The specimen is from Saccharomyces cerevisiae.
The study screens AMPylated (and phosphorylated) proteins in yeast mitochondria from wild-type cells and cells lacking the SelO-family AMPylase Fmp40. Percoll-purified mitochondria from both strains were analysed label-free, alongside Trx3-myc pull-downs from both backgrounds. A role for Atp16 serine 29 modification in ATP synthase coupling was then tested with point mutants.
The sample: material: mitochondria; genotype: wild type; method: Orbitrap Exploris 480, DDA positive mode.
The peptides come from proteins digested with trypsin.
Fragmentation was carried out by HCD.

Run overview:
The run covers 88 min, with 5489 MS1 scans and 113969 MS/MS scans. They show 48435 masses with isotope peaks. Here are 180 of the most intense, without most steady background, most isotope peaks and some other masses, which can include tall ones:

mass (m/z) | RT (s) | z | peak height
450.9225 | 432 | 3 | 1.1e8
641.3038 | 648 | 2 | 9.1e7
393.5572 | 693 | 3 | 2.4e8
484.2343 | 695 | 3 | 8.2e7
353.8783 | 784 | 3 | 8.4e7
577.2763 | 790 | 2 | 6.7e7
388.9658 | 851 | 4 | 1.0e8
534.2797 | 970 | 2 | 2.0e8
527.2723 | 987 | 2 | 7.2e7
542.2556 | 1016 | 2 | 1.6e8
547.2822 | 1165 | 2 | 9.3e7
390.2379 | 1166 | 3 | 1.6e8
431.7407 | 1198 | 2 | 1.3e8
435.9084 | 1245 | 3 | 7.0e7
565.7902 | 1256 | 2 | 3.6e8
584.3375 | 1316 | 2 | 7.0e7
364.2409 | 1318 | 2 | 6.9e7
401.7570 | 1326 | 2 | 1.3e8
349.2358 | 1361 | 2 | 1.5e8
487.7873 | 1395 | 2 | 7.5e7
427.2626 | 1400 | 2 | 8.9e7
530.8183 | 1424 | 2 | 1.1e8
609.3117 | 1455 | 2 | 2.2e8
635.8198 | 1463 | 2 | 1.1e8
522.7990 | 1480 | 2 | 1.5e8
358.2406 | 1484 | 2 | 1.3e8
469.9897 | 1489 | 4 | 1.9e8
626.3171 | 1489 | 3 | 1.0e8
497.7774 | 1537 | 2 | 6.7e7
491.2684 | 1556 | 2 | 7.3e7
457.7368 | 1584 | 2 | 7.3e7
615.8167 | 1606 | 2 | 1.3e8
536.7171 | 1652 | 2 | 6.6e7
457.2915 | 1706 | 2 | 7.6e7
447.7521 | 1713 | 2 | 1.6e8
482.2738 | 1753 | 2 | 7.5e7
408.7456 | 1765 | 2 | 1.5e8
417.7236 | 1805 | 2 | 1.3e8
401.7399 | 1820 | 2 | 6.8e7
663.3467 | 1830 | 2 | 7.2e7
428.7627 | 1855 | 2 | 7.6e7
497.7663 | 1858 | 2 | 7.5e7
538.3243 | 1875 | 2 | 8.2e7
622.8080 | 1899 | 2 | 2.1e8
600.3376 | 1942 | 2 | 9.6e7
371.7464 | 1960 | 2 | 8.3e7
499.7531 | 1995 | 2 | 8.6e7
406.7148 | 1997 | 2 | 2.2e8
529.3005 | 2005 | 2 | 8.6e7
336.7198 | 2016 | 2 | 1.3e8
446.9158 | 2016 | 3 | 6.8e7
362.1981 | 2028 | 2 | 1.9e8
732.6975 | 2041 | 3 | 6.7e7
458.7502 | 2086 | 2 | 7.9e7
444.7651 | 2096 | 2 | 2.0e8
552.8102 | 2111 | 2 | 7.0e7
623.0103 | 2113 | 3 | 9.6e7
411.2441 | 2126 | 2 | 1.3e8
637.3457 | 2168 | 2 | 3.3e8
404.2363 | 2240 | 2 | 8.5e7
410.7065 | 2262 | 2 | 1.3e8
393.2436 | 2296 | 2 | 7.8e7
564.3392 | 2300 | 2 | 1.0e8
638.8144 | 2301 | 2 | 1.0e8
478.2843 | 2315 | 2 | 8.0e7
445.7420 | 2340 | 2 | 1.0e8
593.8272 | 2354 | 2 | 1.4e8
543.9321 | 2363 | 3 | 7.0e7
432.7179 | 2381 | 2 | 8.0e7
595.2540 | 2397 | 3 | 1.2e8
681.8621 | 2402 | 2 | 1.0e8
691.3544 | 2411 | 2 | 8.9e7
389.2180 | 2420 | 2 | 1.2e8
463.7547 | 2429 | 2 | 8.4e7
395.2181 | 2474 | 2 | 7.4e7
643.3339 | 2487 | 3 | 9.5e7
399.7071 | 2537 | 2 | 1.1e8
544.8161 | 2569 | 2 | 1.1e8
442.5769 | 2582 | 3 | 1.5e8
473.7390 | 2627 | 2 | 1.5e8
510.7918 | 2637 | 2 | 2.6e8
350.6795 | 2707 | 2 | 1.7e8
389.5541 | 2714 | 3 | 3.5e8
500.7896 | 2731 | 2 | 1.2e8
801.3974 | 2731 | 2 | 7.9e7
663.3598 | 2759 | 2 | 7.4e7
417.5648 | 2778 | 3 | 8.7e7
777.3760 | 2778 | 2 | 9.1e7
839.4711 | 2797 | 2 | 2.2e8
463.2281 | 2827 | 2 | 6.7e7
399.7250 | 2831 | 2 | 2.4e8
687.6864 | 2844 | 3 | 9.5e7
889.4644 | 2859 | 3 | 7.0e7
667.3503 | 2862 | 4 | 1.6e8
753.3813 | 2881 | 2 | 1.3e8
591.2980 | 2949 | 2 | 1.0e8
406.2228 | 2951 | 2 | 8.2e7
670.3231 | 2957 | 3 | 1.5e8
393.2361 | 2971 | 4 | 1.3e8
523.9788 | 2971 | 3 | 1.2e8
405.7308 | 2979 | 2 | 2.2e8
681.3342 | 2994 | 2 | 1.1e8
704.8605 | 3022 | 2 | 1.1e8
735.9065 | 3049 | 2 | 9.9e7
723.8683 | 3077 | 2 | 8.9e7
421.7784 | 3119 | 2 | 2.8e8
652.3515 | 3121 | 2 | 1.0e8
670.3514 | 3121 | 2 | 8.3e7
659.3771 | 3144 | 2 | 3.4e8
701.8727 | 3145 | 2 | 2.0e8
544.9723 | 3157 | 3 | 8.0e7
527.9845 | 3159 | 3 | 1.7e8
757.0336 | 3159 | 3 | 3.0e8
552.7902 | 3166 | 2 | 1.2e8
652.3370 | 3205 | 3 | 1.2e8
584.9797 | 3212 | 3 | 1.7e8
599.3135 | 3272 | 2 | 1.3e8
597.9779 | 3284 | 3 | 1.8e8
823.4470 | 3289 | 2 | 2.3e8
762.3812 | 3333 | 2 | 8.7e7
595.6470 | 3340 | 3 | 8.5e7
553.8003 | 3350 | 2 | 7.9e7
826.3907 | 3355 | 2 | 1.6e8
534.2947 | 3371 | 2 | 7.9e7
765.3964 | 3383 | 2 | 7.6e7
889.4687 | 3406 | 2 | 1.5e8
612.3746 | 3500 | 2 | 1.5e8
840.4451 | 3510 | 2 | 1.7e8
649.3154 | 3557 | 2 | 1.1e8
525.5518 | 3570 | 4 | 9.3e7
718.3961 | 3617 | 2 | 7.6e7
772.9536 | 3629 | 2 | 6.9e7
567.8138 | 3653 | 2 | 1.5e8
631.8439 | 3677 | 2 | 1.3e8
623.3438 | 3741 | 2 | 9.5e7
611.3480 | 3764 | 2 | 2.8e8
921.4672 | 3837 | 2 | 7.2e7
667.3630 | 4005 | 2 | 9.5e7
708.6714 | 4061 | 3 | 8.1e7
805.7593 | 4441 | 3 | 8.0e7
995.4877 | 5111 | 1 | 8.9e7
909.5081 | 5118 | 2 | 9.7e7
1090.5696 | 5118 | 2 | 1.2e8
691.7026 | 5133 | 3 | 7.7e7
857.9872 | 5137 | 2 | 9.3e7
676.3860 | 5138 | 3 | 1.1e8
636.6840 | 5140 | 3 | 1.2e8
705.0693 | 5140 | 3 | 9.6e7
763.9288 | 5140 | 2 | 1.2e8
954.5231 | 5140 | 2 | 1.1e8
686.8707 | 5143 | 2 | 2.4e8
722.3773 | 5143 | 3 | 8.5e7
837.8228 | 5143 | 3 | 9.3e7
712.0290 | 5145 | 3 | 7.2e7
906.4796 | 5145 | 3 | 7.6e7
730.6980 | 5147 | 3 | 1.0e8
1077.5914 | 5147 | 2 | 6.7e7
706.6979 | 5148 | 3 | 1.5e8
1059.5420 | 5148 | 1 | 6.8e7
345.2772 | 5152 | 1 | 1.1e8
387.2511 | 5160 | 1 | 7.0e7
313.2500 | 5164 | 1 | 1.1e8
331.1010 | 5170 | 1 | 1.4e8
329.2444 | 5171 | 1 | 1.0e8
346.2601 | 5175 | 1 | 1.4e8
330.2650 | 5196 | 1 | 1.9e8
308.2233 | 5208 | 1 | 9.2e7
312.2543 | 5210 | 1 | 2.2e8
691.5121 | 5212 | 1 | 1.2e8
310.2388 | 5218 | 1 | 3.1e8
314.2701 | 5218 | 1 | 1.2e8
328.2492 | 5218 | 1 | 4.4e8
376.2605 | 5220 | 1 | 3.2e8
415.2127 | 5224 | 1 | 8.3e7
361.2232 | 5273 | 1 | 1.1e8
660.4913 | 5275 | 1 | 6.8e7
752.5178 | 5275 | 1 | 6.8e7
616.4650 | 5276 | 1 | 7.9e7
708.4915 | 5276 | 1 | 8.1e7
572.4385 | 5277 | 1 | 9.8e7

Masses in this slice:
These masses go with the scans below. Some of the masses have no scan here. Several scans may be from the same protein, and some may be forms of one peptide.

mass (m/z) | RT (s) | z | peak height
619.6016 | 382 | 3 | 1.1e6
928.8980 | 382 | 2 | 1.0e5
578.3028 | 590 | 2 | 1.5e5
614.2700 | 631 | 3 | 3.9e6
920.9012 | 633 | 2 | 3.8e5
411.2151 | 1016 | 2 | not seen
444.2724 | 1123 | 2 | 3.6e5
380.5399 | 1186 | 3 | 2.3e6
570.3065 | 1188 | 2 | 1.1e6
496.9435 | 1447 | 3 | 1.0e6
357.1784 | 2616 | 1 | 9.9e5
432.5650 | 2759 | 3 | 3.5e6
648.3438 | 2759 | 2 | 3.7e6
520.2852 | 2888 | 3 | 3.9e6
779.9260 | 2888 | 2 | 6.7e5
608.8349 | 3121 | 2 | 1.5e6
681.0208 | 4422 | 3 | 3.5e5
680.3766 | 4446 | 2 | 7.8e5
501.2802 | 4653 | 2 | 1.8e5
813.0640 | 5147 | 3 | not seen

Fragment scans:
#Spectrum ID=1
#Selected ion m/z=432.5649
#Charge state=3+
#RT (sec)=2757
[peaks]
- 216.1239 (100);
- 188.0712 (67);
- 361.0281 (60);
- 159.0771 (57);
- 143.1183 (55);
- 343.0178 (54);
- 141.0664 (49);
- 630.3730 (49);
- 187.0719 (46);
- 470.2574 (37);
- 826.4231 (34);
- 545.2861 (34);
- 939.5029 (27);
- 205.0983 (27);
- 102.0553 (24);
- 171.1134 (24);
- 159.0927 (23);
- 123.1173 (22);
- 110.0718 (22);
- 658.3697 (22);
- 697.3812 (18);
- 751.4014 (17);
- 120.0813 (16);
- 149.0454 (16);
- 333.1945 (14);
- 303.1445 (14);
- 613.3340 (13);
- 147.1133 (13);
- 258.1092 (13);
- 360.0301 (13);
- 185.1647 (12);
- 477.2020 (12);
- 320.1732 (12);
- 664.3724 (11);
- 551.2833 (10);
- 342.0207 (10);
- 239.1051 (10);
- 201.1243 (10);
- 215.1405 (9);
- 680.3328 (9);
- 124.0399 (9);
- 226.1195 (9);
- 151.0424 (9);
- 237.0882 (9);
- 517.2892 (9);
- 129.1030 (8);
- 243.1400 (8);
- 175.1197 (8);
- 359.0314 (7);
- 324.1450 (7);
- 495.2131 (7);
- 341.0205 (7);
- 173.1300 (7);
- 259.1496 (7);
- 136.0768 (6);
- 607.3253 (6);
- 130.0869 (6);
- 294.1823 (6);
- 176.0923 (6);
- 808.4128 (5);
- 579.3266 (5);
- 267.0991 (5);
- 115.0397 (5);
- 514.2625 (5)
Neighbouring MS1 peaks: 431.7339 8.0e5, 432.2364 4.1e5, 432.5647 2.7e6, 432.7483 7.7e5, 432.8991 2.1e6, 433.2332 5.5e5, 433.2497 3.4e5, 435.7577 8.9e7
Top candidate: GEAVLENLHWK - secure
From: Uncharacterized ABC transporter ATP-binding protein YDR061W (YDR061W, Q12298)
Fragment assignments: 147.1133 = y1; 333.1945 = y2; 697.3812 = y5; 939.5029 = y7; 187.0719 = b2; 258.1092 = b3; 470.2574 = b5; 826.4231 = b8; 129.1030 = y1-H2O; 130.0869 = y1-NH3; 808.4128 = b8-H2O; 159.0771 = a2; 102.0553 = Imm-E; 110.0718 = Imm-H; 159.0927 = Imm-W

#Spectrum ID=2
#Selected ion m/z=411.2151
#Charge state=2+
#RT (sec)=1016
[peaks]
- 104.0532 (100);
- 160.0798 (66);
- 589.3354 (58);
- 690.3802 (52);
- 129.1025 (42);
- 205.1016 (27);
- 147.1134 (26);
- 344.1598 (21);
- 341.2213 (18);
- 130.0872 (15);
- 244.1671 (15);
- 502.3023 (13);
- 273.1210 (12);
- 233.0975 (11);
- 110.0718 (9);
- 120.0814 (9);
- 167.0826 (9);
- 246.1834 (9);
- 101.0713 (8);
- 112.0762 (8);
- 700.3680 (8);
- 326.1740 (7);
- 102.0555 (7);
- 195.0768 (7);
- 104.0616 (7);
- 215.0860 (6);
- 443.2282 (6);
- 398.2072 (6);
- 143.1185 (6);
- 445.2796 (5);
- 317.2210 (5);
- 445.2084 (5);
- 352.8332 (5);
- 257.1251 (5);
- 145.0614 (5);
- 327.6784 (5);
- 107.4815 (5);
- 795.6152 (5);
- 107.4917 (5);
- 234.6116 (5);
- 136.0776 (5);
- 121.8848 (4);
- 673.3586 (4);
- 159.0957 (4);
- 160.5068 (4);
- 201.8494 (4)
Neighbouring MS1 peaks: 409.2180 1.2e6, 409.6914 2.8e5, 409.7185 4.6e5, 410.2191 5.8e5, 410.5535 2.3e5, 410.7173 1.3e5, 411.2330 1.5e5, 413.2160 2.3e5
Top candidate: MTSGQAVK - secure
From: ADP,ATP carrier protein 2 (PET9, P18239) (or a close relative)
Fragment assignments: 147.1134 = y1; 246.1834 = y2; 317.2210 = y3; 445.2796 = y4; 502.3023 = y5; 589.3354 = y6; 690.3802 = y7; 233.0975 = b2; 129.1025 = y1-H2O; 130.0872 = y1-NH3; 673.3586 = y7-NH3; 215.0860 = b2-H2O; 205.1016 = a2; 145.0614 = internal SG; 257.1251 = internal GQA; 273.1210 = internal SGQ; 344.1598 = internal SGQA; 101.0713 = Imm-Q; 104.0532 = Imm-M

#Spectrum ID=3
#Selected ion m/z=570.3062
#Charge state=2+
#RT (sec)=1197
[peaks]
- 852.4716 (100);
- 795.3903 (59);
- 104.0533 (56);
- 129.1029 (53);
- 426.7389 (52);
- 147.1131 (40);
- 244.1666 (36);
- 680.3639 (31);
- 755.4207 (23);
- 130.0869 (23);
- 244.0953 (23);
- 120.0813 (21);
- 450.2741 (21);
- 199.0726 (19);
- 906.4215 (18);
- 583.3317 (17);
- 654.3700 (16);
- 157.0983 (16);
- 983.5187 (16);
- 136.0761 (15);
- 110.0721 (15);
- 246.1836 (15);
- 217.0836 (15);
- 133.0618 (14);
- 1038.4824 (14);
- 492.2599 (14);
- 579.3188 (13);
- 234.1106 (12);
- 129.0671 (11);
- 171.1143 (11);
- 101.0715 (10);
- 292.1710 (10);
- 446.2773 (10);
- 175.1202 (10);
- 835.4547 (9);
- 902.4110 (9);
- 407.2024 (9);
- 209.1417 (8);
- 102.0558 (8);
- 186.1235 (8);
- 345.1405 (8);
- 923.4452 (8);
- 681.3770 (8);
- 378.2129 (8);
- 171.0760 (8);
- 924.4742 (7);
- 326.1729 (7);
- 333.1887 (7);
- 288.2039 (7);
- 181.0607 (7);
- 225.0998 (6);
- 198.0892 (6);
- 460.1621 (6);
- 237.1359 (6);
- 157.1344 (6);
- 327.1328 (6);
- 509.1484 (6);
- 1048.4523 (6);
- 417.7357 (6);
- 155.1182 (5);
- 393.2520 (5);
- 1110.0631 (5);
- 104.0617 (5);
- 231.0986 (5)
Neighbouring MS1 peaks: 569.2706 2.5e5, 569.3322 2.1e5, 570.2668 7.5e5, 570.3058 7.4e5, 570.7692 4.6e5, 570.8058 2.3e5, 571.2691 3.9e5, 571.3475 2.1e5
Top candidate: GVMPTAHLSAR - secure
From: Uncharacterized ABC transporter ATP-binding protein YDR061W (YDR061W, Q12298)
Fragment assignments: 175.1202 = y1; 333.1887 = y3; 446.2773 = y4; 583.3317 = y5; 292.1710 = y5++; 654.3700 = y6; 755.4207 = y7; 378.2129 = y7++; 852.4716 = y8; 426.7389 = y8++; 983.5187 = y9; 492.2599 = y9++; 157.0983 = b2; 835.4547 = y8-NH3; 417.7357 = y8-H2O++; 129.1029 = a2; 407.2024 = internal PTAH; 104.0533 = Imm-M; 110.0721 = Imm-H

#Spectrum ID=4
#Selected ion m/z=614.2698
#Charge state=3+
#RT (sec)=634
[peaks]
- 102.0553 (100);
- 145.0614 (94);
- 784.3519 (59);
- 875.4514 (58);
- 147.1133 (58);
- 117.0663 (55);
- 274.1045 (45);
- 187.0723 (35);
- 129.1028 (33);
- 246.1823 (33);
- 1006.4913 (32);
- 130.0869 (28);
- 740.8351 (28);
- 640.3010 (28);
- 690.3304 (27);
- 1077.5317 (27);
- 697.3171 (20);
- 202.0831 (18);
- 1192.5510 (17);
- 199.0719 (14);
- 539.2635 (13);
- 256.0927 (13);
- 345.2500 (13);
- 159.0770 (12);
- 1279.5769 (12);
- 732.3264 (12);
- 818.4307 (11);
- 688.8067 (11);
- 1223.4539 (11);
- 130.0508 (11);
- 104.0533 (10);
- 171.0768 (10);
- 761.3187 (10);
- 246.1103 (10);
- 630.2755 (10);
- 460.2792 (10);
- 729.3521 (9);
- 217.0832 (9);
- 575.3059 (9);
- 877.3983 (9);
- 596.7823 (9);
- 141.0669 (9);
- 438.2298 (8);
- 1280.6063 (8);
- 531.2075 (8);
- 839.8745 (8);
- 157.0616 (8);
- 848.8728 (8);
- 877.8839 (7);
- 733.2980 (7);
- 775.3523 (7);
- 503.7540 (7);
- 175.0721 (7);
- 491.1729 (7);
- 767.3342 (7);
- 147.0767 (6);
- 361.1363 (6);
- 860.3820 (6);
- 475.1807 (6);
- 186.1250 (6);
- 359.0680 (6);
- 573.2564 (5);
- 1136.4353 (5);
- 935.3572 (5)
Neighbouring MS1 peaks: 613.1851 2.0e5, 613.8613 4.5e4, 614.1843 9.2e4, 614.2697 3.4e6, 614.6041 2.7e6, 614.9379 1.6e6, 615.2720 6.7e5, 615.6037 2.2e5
Top candidate: SGESSNSDAMGKDDDVVK - secure
From: Uncharacterized protein YOR020W-A (YOR020W-A, Q3E824)
Fragment assignments: 147.1133 = y1; 246.1823 = y2; 345.2500 = y3; 460.2792 = y4; 575.3059 = y5; 690.3304 = y6; 818.4307 = y7; 875.4514 = y8; 438.2298 = y8++; 1006.4913 = y9; 503.7540 = y9++; 1077.5317 = y10; 539.2635 = y10++; 1192.5510 = y11; 596.7823 = y11++; 1279.5769 = y12; 640.3010 = y12++; 697.3171 = y13++; 740.8351 = y14++; 784.3519 = y15++; 848.8728 = y16++; 145.0614 = b2; 274.1045 = b3; 361.1363 = b4; 129.1028 = y1-H2O; 130.0869 = y1-NH3; 688.8067 = y13-NH3++; 732.3264 = y14-NH3++; 775.3523 = y15-H2O++; 839.8745 = y16-H2O++; 256.0927 = b3-H2O; 117.0663 = a2; 246.1103 = a3; 147.0767 = internal SS-CO; 157.0616 = internal SS-H2O; 159.0770 = internal GE-CO; 175.0721 = internal SS; 186.1250 = internal GK; 187.0723 = internal GE; 199.0719 = internal ES-H2O; 202.0831 = internal SN; 217.0832 = internal ES; 102.0553 = Imm-E; 104.0533 = Imm-M

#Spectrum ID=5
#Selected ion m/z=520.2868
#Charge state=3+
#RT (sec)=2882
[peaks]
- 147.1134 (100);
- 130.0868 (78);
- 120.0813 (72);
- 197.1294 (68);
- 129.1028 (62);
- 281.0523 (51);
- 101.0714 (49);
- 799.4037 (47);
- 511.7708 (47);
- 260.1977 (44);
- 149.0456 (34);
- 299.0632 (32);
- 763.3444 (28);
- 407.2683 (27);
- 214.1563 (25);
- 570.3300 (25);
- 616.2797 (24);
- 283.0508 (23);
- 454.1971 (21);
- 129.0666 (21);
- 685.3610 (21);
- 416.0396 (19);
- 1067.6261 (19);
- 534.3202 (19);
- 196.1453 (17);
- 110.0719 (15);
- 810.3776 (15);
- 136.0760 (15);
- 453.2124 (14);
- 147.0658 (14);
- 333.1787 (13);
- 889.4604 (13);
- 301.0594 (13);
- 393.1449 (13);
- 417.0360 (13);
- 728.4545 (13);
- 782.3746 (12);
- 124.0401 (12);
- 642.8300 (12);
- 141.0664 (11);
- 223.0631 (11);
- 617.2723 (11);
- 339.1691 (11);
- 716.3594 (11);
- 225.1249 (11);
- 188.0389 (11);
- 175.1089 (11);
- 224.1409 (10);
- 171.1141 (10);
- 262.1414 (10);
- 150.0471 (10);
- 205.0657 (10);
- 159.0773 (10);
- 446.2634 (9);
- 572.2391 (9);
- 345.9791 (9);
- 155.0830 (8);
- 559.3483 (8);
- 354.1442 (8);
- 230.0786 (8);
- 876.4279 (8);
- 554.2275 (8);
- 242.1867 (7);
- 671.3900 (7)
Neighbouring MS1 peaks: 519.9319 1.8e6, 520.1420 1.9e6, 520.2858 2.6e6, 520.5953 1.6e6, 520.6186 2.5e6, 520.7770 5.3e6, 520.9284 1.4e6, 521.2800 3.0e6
Top candidate: IGM(+15.99)SSPELHAIFLK - probable
From: Uncharacterized ABC transporter ATP-binding protein YDR061W (YDR061W, Q12298)
Fragment assignments: 147.1134 = y1; 260.1977 = y2; 407.2683 = y3; 728.4545 = y6; 1067.6261 = y9; 534.3202 = y9++; 171.1141 = b2; 129.1028 = y1-H2O; 130.0868 = y1-NH3; 242.1867 = y2-H2O; 110.0719 = Imm-H; 120.0813 = Imm-F

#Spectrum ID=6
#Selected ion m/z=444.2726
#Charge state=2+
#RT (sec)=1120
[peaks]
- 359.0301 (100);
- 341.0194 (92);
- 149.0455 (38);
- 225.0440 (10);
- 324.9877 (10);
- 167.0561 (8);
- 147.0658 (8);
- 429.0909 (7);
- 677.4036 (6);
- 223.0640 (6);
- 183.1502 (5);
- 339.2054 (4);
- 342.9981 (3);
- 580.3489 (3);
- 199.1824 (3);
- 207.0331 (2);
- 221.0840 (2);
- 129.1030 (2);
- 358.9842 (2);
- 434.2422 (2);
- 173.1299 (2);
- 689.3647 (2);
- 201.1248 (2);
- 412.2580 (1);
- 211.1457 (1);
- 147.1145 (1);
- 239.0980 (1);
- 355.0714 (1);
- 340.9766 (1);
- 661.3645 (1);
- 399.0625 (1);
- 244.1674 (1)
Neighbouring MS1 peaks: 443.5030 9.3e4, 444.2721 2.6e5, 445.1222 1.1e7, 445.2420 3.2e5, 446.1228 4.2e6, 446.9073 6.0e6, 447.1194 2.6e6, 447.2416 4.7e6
Top candidate: PLPPAPAPK - favoured
From: ADP,ATP carrier protein 2 (PET9, P18239), if the peptide is right
Fragment assignments: 147.1145 = y1; 244.1674 = y2; 412.2580 = y4; 580.3489 = y6; 677.4036 = y7; 339.2054 = y7++; 211.1457 = b2; 129.1030 = y1-H2O; 183.1502 = a2

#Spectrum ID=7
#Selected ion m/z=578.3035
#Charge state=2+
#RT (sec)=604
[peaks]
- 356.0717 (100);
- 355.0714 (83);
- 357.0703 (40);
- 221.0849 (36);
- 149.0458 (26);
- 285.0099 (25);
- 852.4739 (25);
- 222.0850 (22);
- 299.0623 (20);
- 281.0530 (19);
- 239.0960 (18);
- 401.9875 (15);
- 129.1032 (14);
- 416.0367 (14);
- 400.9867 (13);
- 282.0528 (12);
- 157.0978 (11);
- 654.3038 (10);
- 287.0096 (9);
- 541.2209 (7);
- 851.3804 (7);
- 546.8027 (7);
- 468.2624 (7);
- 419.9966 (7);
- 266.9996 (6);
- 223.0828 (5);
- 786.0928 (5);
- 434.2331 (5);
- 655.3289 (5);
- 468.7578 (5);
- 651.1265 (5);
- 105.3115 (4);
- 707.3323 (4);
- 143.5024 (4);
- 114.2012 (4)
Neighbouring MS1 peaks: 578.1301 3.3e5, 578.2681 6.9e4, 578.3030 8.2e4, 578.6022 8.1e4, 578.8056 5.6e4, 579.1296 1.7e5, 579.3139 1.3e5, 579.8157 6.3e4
Top candidate: GVM(+15.99)PTAHLSAR - uncertain
From: Uncharacterized ABC transporter ATP-binding protein YDR061W (YDR061W, Q12298), if the peptide is right
Fragment assignments: 852.4739 = y8; 157.0978 = b2; 129.1032 = a2

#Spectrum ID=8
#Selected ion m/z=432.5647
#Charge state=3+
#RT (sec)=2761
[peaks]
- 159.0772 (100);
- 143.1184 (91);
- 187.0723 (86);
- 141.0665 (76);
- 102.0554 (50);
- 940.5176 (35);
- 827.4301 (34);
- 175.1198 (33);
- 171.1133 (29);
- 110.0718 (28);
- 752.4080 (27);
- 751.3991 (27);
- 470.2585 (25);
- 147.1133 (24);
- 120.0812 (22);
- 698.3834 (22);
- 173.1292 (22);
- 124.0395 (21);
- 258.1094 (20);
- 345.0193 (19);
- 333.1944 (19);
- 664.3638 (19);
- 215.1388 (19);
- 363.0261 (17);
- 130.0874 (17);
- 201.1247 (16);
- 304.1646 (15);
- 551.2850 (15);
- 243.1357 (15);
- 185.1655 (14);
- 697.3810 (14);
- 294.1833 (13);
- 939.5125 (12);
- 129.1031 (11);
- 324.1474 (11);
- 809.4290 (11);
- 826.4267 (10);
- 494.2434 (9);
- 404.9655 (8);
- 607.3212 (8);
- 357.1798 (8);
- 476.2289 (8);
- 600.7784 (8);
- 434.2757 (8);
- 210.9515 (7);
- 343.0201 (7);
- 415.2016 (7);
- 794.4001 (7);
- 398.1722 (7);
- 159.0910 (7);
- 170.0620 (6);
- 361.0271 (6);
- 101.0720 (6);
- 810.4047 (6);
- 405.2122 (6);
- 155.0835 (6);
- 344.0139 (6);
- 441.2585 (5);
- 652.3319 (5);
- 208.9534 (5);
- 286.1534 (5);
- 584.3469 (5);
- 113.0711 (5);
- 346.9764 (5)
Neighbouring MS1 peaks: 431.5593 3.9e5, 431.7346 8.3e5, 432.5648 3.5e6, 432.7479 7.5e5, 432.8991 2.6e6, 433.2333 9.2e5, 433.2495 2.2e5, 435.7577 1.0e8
Same precursor as scan 1 and at about the same time. Shared peaks include that scan's b2, b3, b5, b8, y1, y2, y5 and y7.
Top candidate: GEAVLENLHWK - secure
From: Uncharacterized ABC transporter ATP-binding protein YDR061W (YDR061W, Q12298)
Fragment assignments: 147.1133 = y1; 333.1944 = y2; 697.3810 = y5; 939.5125 = y7; 187.0723 = b2; 258.1094 = b3; 357.1798 = b4; 470.2585 = b5; 826.4267 = b8; 129.1031 = y1-H2O; 130.0874 = y1-NH3; 159.0772 = a2; 102.0554 = Imm-E; 110.0718 = Imm-H; 159.0910 = Imm-W

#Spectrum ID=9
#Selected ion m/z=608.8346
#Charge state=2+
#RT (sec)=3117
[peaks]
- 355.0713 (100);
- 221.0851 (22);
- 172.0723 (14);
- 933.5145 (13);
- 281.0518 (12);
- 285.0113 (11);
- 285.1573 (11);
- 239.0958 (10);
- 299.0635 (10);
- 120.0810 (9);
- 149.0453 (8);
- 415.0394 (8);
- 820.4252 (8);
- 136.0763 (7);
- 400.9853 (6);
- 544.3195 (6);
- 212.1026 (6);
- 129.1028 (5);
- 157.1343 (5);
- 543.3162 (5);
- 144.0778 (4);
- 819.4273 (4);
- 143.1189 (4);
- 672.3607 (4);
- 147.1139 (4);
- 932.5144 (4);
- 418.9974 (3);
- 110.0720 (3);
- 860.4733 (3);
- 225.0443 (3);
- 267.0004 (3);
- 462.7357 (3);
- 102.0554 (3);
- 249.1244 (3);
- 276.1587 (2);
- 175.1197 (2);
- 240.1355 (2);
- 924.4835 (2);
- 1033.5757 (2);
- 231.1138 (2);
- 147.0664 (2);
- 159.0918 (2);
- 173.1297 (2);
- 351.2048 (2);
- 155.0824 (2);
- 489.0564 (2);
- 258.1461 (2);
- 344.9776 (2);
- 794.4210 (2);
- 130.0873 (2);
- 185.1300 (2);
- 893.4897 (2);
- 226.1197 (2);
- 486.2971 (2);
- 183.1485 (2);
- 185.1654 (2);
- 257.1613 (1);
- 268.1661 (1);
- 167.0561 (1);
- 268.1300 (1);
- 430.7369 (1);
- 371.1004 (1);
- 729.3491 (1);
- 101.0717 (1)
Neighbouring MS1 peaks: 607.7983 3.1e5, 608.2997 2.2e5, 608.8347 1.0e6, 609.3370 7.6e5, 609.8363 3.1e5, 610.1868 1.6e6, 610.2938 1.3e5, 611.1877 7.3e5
Top candidate: NGILFEGPIEK - secure
From: Uncharacterized ABC transporter ATP-binding protein YDR061W (YDR061W, Q12298)
Fragment assignments: 147.1139 = y1; 276.1587 = y2; 486.2971 = y4; 543.3162 = y5; 672.3607 = y6; 819.4273 = y7; 932.5144 = y8; 172.0723 = b2; 285.1573 = b3; 129.1028 = y1-H2O; 130.0873 = y1-NH3; 258.1461 = y2-H2O; 268.1300 = b3-NH3; 924.4835 = b9-NH3; 144.0778 = a2; 257.1613 = a3; 102.0554 = Imm-E; 120.0810 = Imm-F

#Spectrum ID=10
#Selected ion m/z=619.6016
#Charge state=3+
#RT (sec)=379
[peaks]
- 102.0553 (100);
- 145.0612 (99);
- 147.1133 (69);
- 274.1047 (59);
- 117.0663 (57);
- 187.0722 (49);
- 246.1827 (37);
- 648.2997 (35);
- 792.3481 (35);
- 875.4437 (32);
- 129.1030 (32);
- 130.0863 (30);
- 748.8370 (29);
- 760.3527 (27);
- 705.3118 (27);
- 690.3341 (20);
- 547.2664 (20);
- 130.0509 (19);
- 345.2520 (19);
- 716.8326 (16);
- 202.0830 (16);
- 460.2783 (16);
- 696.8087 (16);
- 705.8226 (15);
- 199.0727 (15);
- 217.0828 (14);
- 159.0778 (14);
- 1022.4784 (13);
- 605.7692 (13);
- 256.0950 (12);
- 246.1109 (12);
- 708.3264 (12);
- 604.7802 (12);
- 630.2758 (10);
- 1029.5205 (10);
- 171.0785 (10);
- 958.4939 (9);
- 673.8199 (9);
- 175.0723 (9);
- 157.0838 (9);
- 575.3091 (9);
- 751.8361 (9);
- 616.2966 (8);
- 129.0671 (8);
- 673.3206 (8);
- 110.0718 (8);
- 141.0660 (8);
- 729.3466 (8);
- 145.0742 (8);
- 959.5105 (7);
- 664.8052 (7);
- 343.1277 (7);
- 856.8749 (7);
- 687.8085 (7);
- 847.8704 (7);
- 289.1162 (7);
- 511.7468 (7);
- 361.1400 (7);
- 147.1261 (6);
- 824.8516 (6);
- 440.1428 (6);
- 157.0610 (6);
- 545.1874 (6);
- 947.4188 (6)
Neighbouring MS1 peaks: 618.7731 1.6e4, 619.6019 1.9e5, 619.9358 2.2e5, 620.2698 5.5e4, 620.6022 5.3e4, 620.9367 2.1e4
Compared with scan 4, the neutral mass is about 16.00 Da heavier. Recurring here: that scan's b4, y1, y2, y3, y4, y5, y6 and y8. Moved by the same mass, divided by the ion's charge: scan 4's y9 to 1022.4784, y9++ to 511.7468, y10++ to 547.2664, y11++ to 604.7802, y12++ to 648.2997.
Top candidate: SGESSNSDAM(+15.99)GKDDDVVK - secure
From: Uncharacterized protein YOR020W-A (YOR020W-A, Q3E824)
Fragment assignments: 147.1133 = y1; 246.1827 = y2; 345.2520 = y3; 460.2783 = y4; 575.3091 = y5; 690.3341 = y6; 875.4437 = y8; 1022.4784 = y9; 511.7468 = y9++; 547.2664 = y10++; 604.7802 = y11++; 648.2997 = y12++; 705.3118 = y13++; 748.8370 = y14++; 792.3481 = y15++; 856.8749 = y16++; 145.0612 = b2; 274.1047 = b3; 361.1400 = b4; 129.1030 = y1-H2O; 130.0863 = y1-NH3; 958.4939 = y9-CH4SO; 1029.5205 = y10-CH4SO; 616.2966 = y12-CH4SO++; 673.3206 = y13-CH4SO++; 696.8087 = y13-NH3++; 716.8326 = y14-CH4SO++; 760.3527 = y15-CH4SO++; 847.8704 = y16-H2O++; 256.0950 = b3-H2O; 343.1277 = b4-H2O; 545.1874 = b6-NH3; 117.0663 = a2; 246.1109 = a3; 157.0610 = internal SS-H2O; 159.0778 = internal GE-CO; 175.0723 = internal SS; 187.0722 = internal GE; 199.0727 = internal ES-H2O; 202.0830 = internal SN; 217.0828 = internal ES; 289.1162 = internal SSN; 102.0553 = Imm-E; 673.8199 = y13-CH4SO++ isotope

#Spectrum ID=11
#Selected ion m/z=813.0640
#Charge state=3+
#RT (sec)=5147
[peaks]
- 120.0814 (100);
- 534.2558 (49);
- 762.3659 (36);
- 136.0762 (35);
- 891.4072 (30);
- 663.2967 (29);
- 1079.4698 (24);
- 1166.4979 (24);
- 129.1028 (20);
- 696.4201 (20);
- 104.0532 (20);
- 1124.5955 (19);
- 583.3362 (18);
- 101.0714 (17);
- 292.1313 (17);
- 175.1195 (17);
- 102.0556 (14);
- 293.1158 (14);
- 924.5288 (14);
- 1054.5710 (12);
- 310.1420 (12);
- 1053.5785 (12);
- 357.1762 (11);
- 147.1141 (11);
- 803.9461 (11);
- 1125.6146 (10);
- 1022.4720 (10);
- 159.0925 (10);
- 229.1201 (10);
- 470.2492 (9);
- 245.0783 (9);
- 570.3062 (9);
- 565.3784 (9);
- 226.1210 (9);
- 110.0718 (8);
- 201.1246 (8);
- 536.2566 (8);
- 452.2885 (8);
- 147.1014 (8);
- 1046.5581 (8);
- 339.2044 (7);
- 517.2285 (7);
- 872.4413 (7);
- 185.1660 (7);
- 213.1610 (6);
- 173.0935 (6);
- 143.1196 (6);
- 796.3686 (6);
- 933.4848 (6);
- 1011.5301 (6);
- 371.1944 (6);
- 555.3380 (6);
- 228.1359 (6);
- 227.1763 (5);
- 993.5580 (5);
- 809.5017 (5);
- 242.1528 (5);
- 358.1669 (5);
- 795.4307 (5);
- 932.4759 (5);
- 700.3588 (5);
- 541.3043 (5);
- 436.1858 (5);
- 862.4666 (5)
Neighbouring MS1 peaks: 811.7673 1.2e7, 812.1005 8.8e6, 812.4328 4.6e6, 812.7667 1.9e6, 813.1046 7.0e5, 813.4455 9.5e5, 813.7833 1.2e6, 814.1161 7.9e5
Top candidate: MPQILILDEAFSGMEVEPMMR - secure
From: Uncharacterized ABC transporter ATP-binding protein YDR061W (YDR061W, Q12298)
Fragment assignments: 175.1195 = y1; 534.2558 = y4; 663.2967 = y5; 762.3659 = y6; 891.4072 = y7; 1079.4698 = y9; 1166.4979 = y10; 470.2492 = b4; 583.3362 = b5; 696.4201 = b6; 809.5017 = b7; 924.5288 = b8; 1053.5785 = b9; 1124.5955 = b10; 517.2285 = y4-NH3; 555.3380 = a5; 201.1246 = internal LD-CO; 226.1210 = internal PQ; 227.1763 = internal IL; 229.1201 = internal LD; 242.1528 = internal QI; 245.0783 = internal DE; 292.1313 = internal FSG; 339.2044 = internal PQI; 452.2885 = internal PQIL; 101.0714 = Imm-Q; 102.0556 = Imm-E; 104.0532 = Imm-M; 120.0814 = Imm-F

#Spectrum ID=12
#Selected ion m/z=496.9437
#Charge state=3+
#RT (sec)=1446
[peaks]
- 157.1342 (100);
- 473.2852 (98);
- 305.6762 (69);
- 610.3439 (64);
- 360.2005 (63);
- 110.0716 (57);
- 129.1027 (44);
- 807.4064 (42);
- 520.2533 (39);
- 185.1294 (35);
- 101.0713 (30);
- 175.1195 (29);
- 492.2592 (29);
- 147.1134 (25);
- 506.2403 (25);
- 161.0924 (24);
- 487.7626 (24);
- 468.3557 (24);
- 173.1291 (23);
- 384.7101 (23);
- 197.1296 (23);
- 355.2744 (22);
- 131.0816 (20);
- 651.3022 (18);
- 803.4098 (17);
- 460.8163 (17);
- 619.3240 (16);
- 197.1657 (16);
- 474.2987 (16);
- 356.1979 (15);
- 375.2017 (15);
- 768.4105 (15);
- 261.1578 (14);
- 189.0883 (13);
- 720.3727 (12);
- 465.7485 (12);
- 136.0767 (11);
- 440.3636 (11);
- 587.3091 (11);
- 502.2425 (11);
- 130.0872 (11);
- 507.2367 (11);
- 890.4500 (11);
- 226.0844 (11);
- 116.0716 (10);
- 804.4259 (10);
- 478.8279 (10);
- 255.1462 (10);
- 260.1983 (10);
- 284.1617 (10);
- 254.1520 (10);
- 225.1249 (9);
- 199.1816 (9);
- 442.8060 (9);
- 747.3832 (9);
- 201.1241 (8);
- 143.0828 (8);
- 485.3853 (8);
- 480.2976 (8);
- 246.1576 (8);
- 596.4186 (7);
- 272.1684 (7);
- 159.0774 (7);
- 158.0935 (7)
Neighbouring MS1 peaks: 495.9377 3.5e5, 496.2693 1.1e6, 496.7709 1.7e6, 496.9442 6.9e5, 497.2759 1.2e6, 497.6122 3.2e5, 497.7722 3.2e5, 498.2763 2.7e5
Top candidate: KLLIQNQDEM(+15.99)LK - favoured / KILIQNQDEM(+15.99)IK - outside chance
From: ADP,ATP carrier protein 2 (PET9, P18239) (or a close relative)
Fragment assignments (best match): 147.1134 = y1; 260.1983 = y2; 651.3022 = y5; 355.2744 = b3; 468.3557 = b4; 596.4186 = b5; 129.1027 = y1-H2O; 130.0872 = y1-NH3; 587.3091 = y5-CH4SO; 440.3636 = a4; 101.0713 = Imm-Q

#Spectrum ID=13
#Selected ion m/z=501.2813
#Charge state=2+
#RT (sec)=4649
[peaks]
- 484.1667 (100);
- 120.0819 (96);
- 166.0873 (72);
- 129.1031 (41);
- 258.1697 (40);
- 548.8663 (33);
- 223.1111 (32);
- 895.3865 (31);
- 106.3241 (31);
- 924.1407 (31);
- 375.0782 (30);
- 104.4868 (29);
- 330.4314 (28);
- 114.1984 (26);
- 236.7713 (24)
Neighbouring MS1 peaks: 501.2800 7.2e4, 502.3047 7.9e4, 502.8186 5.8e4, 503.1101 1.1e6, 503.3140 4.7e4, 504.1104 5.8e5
Top candidate: KLYNFLGF - uncertain
From: Phosphatidylglycerophosphatase GEP4, mitochondrial (GEP4, P38812), if the peptide is right
Fragment assignments: 166.0873 = y1; 223.1111 = y2; 120.0819 = Imm-F

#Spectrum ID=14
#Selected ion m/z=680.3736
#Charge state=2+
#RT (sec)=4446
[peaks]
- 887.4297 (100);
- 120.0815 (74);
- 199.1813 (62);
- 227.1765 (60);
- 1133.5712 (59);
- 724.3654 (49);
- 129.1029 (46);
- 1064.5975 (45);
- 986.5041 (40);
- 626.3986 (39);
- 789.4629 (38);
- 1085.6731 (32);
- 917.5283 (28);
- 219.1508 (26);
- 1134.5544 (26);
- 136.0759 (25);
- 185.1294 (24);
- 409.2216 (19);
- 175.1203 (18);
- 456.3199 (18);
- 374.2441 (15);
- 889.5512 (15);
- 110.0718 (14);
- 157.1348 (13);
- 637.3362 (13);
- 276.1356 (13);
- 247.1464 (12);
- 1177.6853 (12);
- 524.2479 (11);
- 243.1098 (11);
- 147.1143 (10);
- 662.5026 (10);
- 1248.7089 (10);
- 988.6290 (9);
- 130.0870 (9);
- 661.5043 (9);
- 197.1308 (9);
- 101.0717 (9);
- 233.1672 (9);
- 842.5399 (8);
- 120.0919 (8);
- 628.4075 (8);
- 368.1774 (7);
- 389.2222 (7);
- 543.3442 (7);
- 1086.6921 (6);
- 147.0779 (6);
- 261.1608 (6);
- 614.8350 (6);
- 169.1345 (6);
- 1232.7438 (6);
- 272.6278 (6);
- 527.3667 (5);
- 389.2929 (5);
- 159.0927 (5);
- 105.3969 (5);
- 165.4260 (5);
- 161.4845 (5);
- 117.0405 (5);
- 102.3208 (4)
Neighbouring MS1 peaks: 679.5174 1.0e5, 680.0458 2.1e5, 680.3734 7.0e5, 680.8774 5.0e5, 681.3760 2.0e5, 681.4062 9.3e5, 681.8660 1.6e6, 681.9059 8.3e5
Top candidate: LLFVYSLDYAR - secure
From: ADP,ATP carrier protein 2 (PET9, P18239) (or a close relative)
Fragment assignments: 175.1203 = y1; 409.2216 = y3; 524.2479 = y4; 637.3362 = y5; 724.3654 = y6; 887.4297 = y7; 986.5041 = y8; 1133.5712 = y9; 227.1765 = b2; 374.2441 = b3; 199.1813 = a2; 219.1508 = internal FV-CO; 233.1672 = internal LF-CO; 247.1464 = internal FV; 261.1608 = internal LF; 120.0815 = Imm-F; 136.0759 = Imm-Y

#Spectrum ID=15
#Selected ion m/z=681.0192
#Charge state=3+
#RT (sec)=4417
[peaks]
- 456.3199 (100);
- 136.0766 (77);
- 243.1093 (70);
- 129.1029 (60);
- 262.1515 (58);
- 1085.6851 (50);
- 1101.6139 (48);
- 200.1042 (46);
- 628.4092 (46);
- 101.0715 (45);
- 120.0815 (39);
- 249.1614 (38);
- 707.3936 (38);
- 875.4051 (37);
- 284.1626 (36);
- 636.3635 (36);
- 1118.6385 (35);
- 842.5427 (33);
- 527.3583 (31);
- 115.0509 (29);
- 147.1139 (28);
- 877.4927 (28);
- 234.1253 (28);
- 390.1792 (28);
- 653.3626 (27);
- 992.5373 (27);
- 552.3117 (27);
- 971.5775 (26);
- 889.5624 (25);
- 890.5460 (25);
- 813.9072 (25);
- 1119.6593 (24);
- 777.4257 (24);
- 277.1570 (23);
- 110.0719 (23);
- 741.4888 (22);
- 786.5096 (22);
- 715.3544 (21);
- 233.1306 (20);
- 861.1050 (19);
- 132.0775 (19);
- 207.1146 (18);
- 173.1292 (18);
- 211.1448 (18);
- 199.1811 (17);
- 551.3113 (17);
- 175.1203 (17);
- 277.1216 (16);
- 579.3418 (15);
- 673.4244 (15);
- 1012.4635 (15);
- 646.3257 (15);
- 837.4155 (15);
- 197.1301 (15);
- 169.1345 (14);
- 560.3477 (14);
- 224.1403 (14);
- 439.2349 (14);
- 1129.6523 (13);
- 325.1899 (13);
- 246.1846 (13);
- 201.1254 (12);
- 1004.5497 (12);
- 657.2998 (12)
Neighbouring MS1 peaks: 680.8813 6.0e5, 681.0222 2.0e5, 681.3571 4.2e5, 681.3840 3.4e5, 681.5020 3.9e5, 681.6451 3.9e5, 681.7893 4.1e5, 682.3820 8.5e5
Top candidate: STLLSLLTAEHPQSWN(+0.98)SR - probable
From: Uncharacterized ABC transporter ATP-binding protein YDR061W (YDR061W, Q12298)
Fragment assignments: 175.1203 = y1; 262.1515 = y2; 875.4051 = y7; 1012.4635 = y8; 657.2998 = y11++; 813.9072 = y14++; 284.1626 = b3-H2O; 101.0715 = Imm-Q; 110.0719 = Imm-H

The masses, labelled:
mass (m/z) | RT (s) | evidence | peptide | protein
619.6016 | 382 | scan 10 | SGESSNSDAM(+15.99)GKDDDVVK | YOR020W-A
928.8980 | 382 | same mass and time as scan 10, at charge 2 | SGESSNSDAM(+15.99)GKDDDVVK | YOR020W-A
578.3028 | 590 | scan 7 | GVM(+15.99)PTAHLSAR (uncertain) | YDR061W, if the peptide is right
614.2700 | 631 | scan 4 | SGESSNSDAMGKDDDVVK | YOR020W-A
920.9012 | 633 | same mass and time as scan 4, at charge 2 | SGESSNSDAMGKDDDVVK | YOR020W-A
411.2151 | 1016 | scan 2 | MTSGQAVK | PET9 (or a close relative)
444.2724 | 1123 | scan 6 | PLPPAPAPK (uncertain) | PET9, if the peptide is right
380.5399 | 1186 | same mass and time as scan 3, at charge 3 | GVMPTAHLSAR | YDR061W
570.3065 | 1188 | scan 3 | GVMPTAHLSAR | YDR061W
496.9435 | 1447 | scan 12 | KLLIQNQDEM(+15.99)LK (I or L uncertain) | PET9 (or a close relative)
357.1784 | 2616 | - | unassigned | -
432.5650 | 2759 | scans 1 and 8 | GEAVLENLHWK | YDR061W
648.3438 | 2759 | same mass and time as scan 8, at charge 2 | GEAVLENLHWK | YDR061W
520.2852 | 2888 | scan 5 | IGM(+15.99)SSPELHAIFLK | YDR061W
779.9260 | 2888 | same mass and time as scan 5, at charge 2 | IGM(+15.99)SSPELHAIFLK | YDR061W
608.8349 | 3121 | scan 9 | NGILFEGPIEK | YDR061W
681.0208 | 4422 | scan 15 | STLLSLLTAEHPQSWN(+0.98)SR | YDR061W
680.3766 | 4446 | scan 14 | LLFVYSLDYAR | PET9 (or a close relative)
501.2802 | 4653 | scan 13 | KLYNFLGF (uncertain) | GEP4, if the peptide is right
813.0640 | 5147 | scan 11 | MPQILILDEAFSGMEVEPMMR | YDR061W

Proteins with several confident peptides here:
- Scans 1, 3, 5, 8, 9, 11 and 15: 6 peptides of Uncharacterized ABC transporter ATP-binding protein YDR061W (YDR061W, Q12298). These scans cover residues 90-100, 242-252, 318-328, 346-363, 385-398 and 475-495 of its 539 residues. Scan 7 may belong here too.
- Scans 2, 12 and 14: 3 peptides of ADP,ATP carrier protein 2 (PET9, P18239). These scans cover residues 48-59, 142-152 and 257-264 of its 318 residues. Each could also come from a close relative. Scan 6 may belong here too.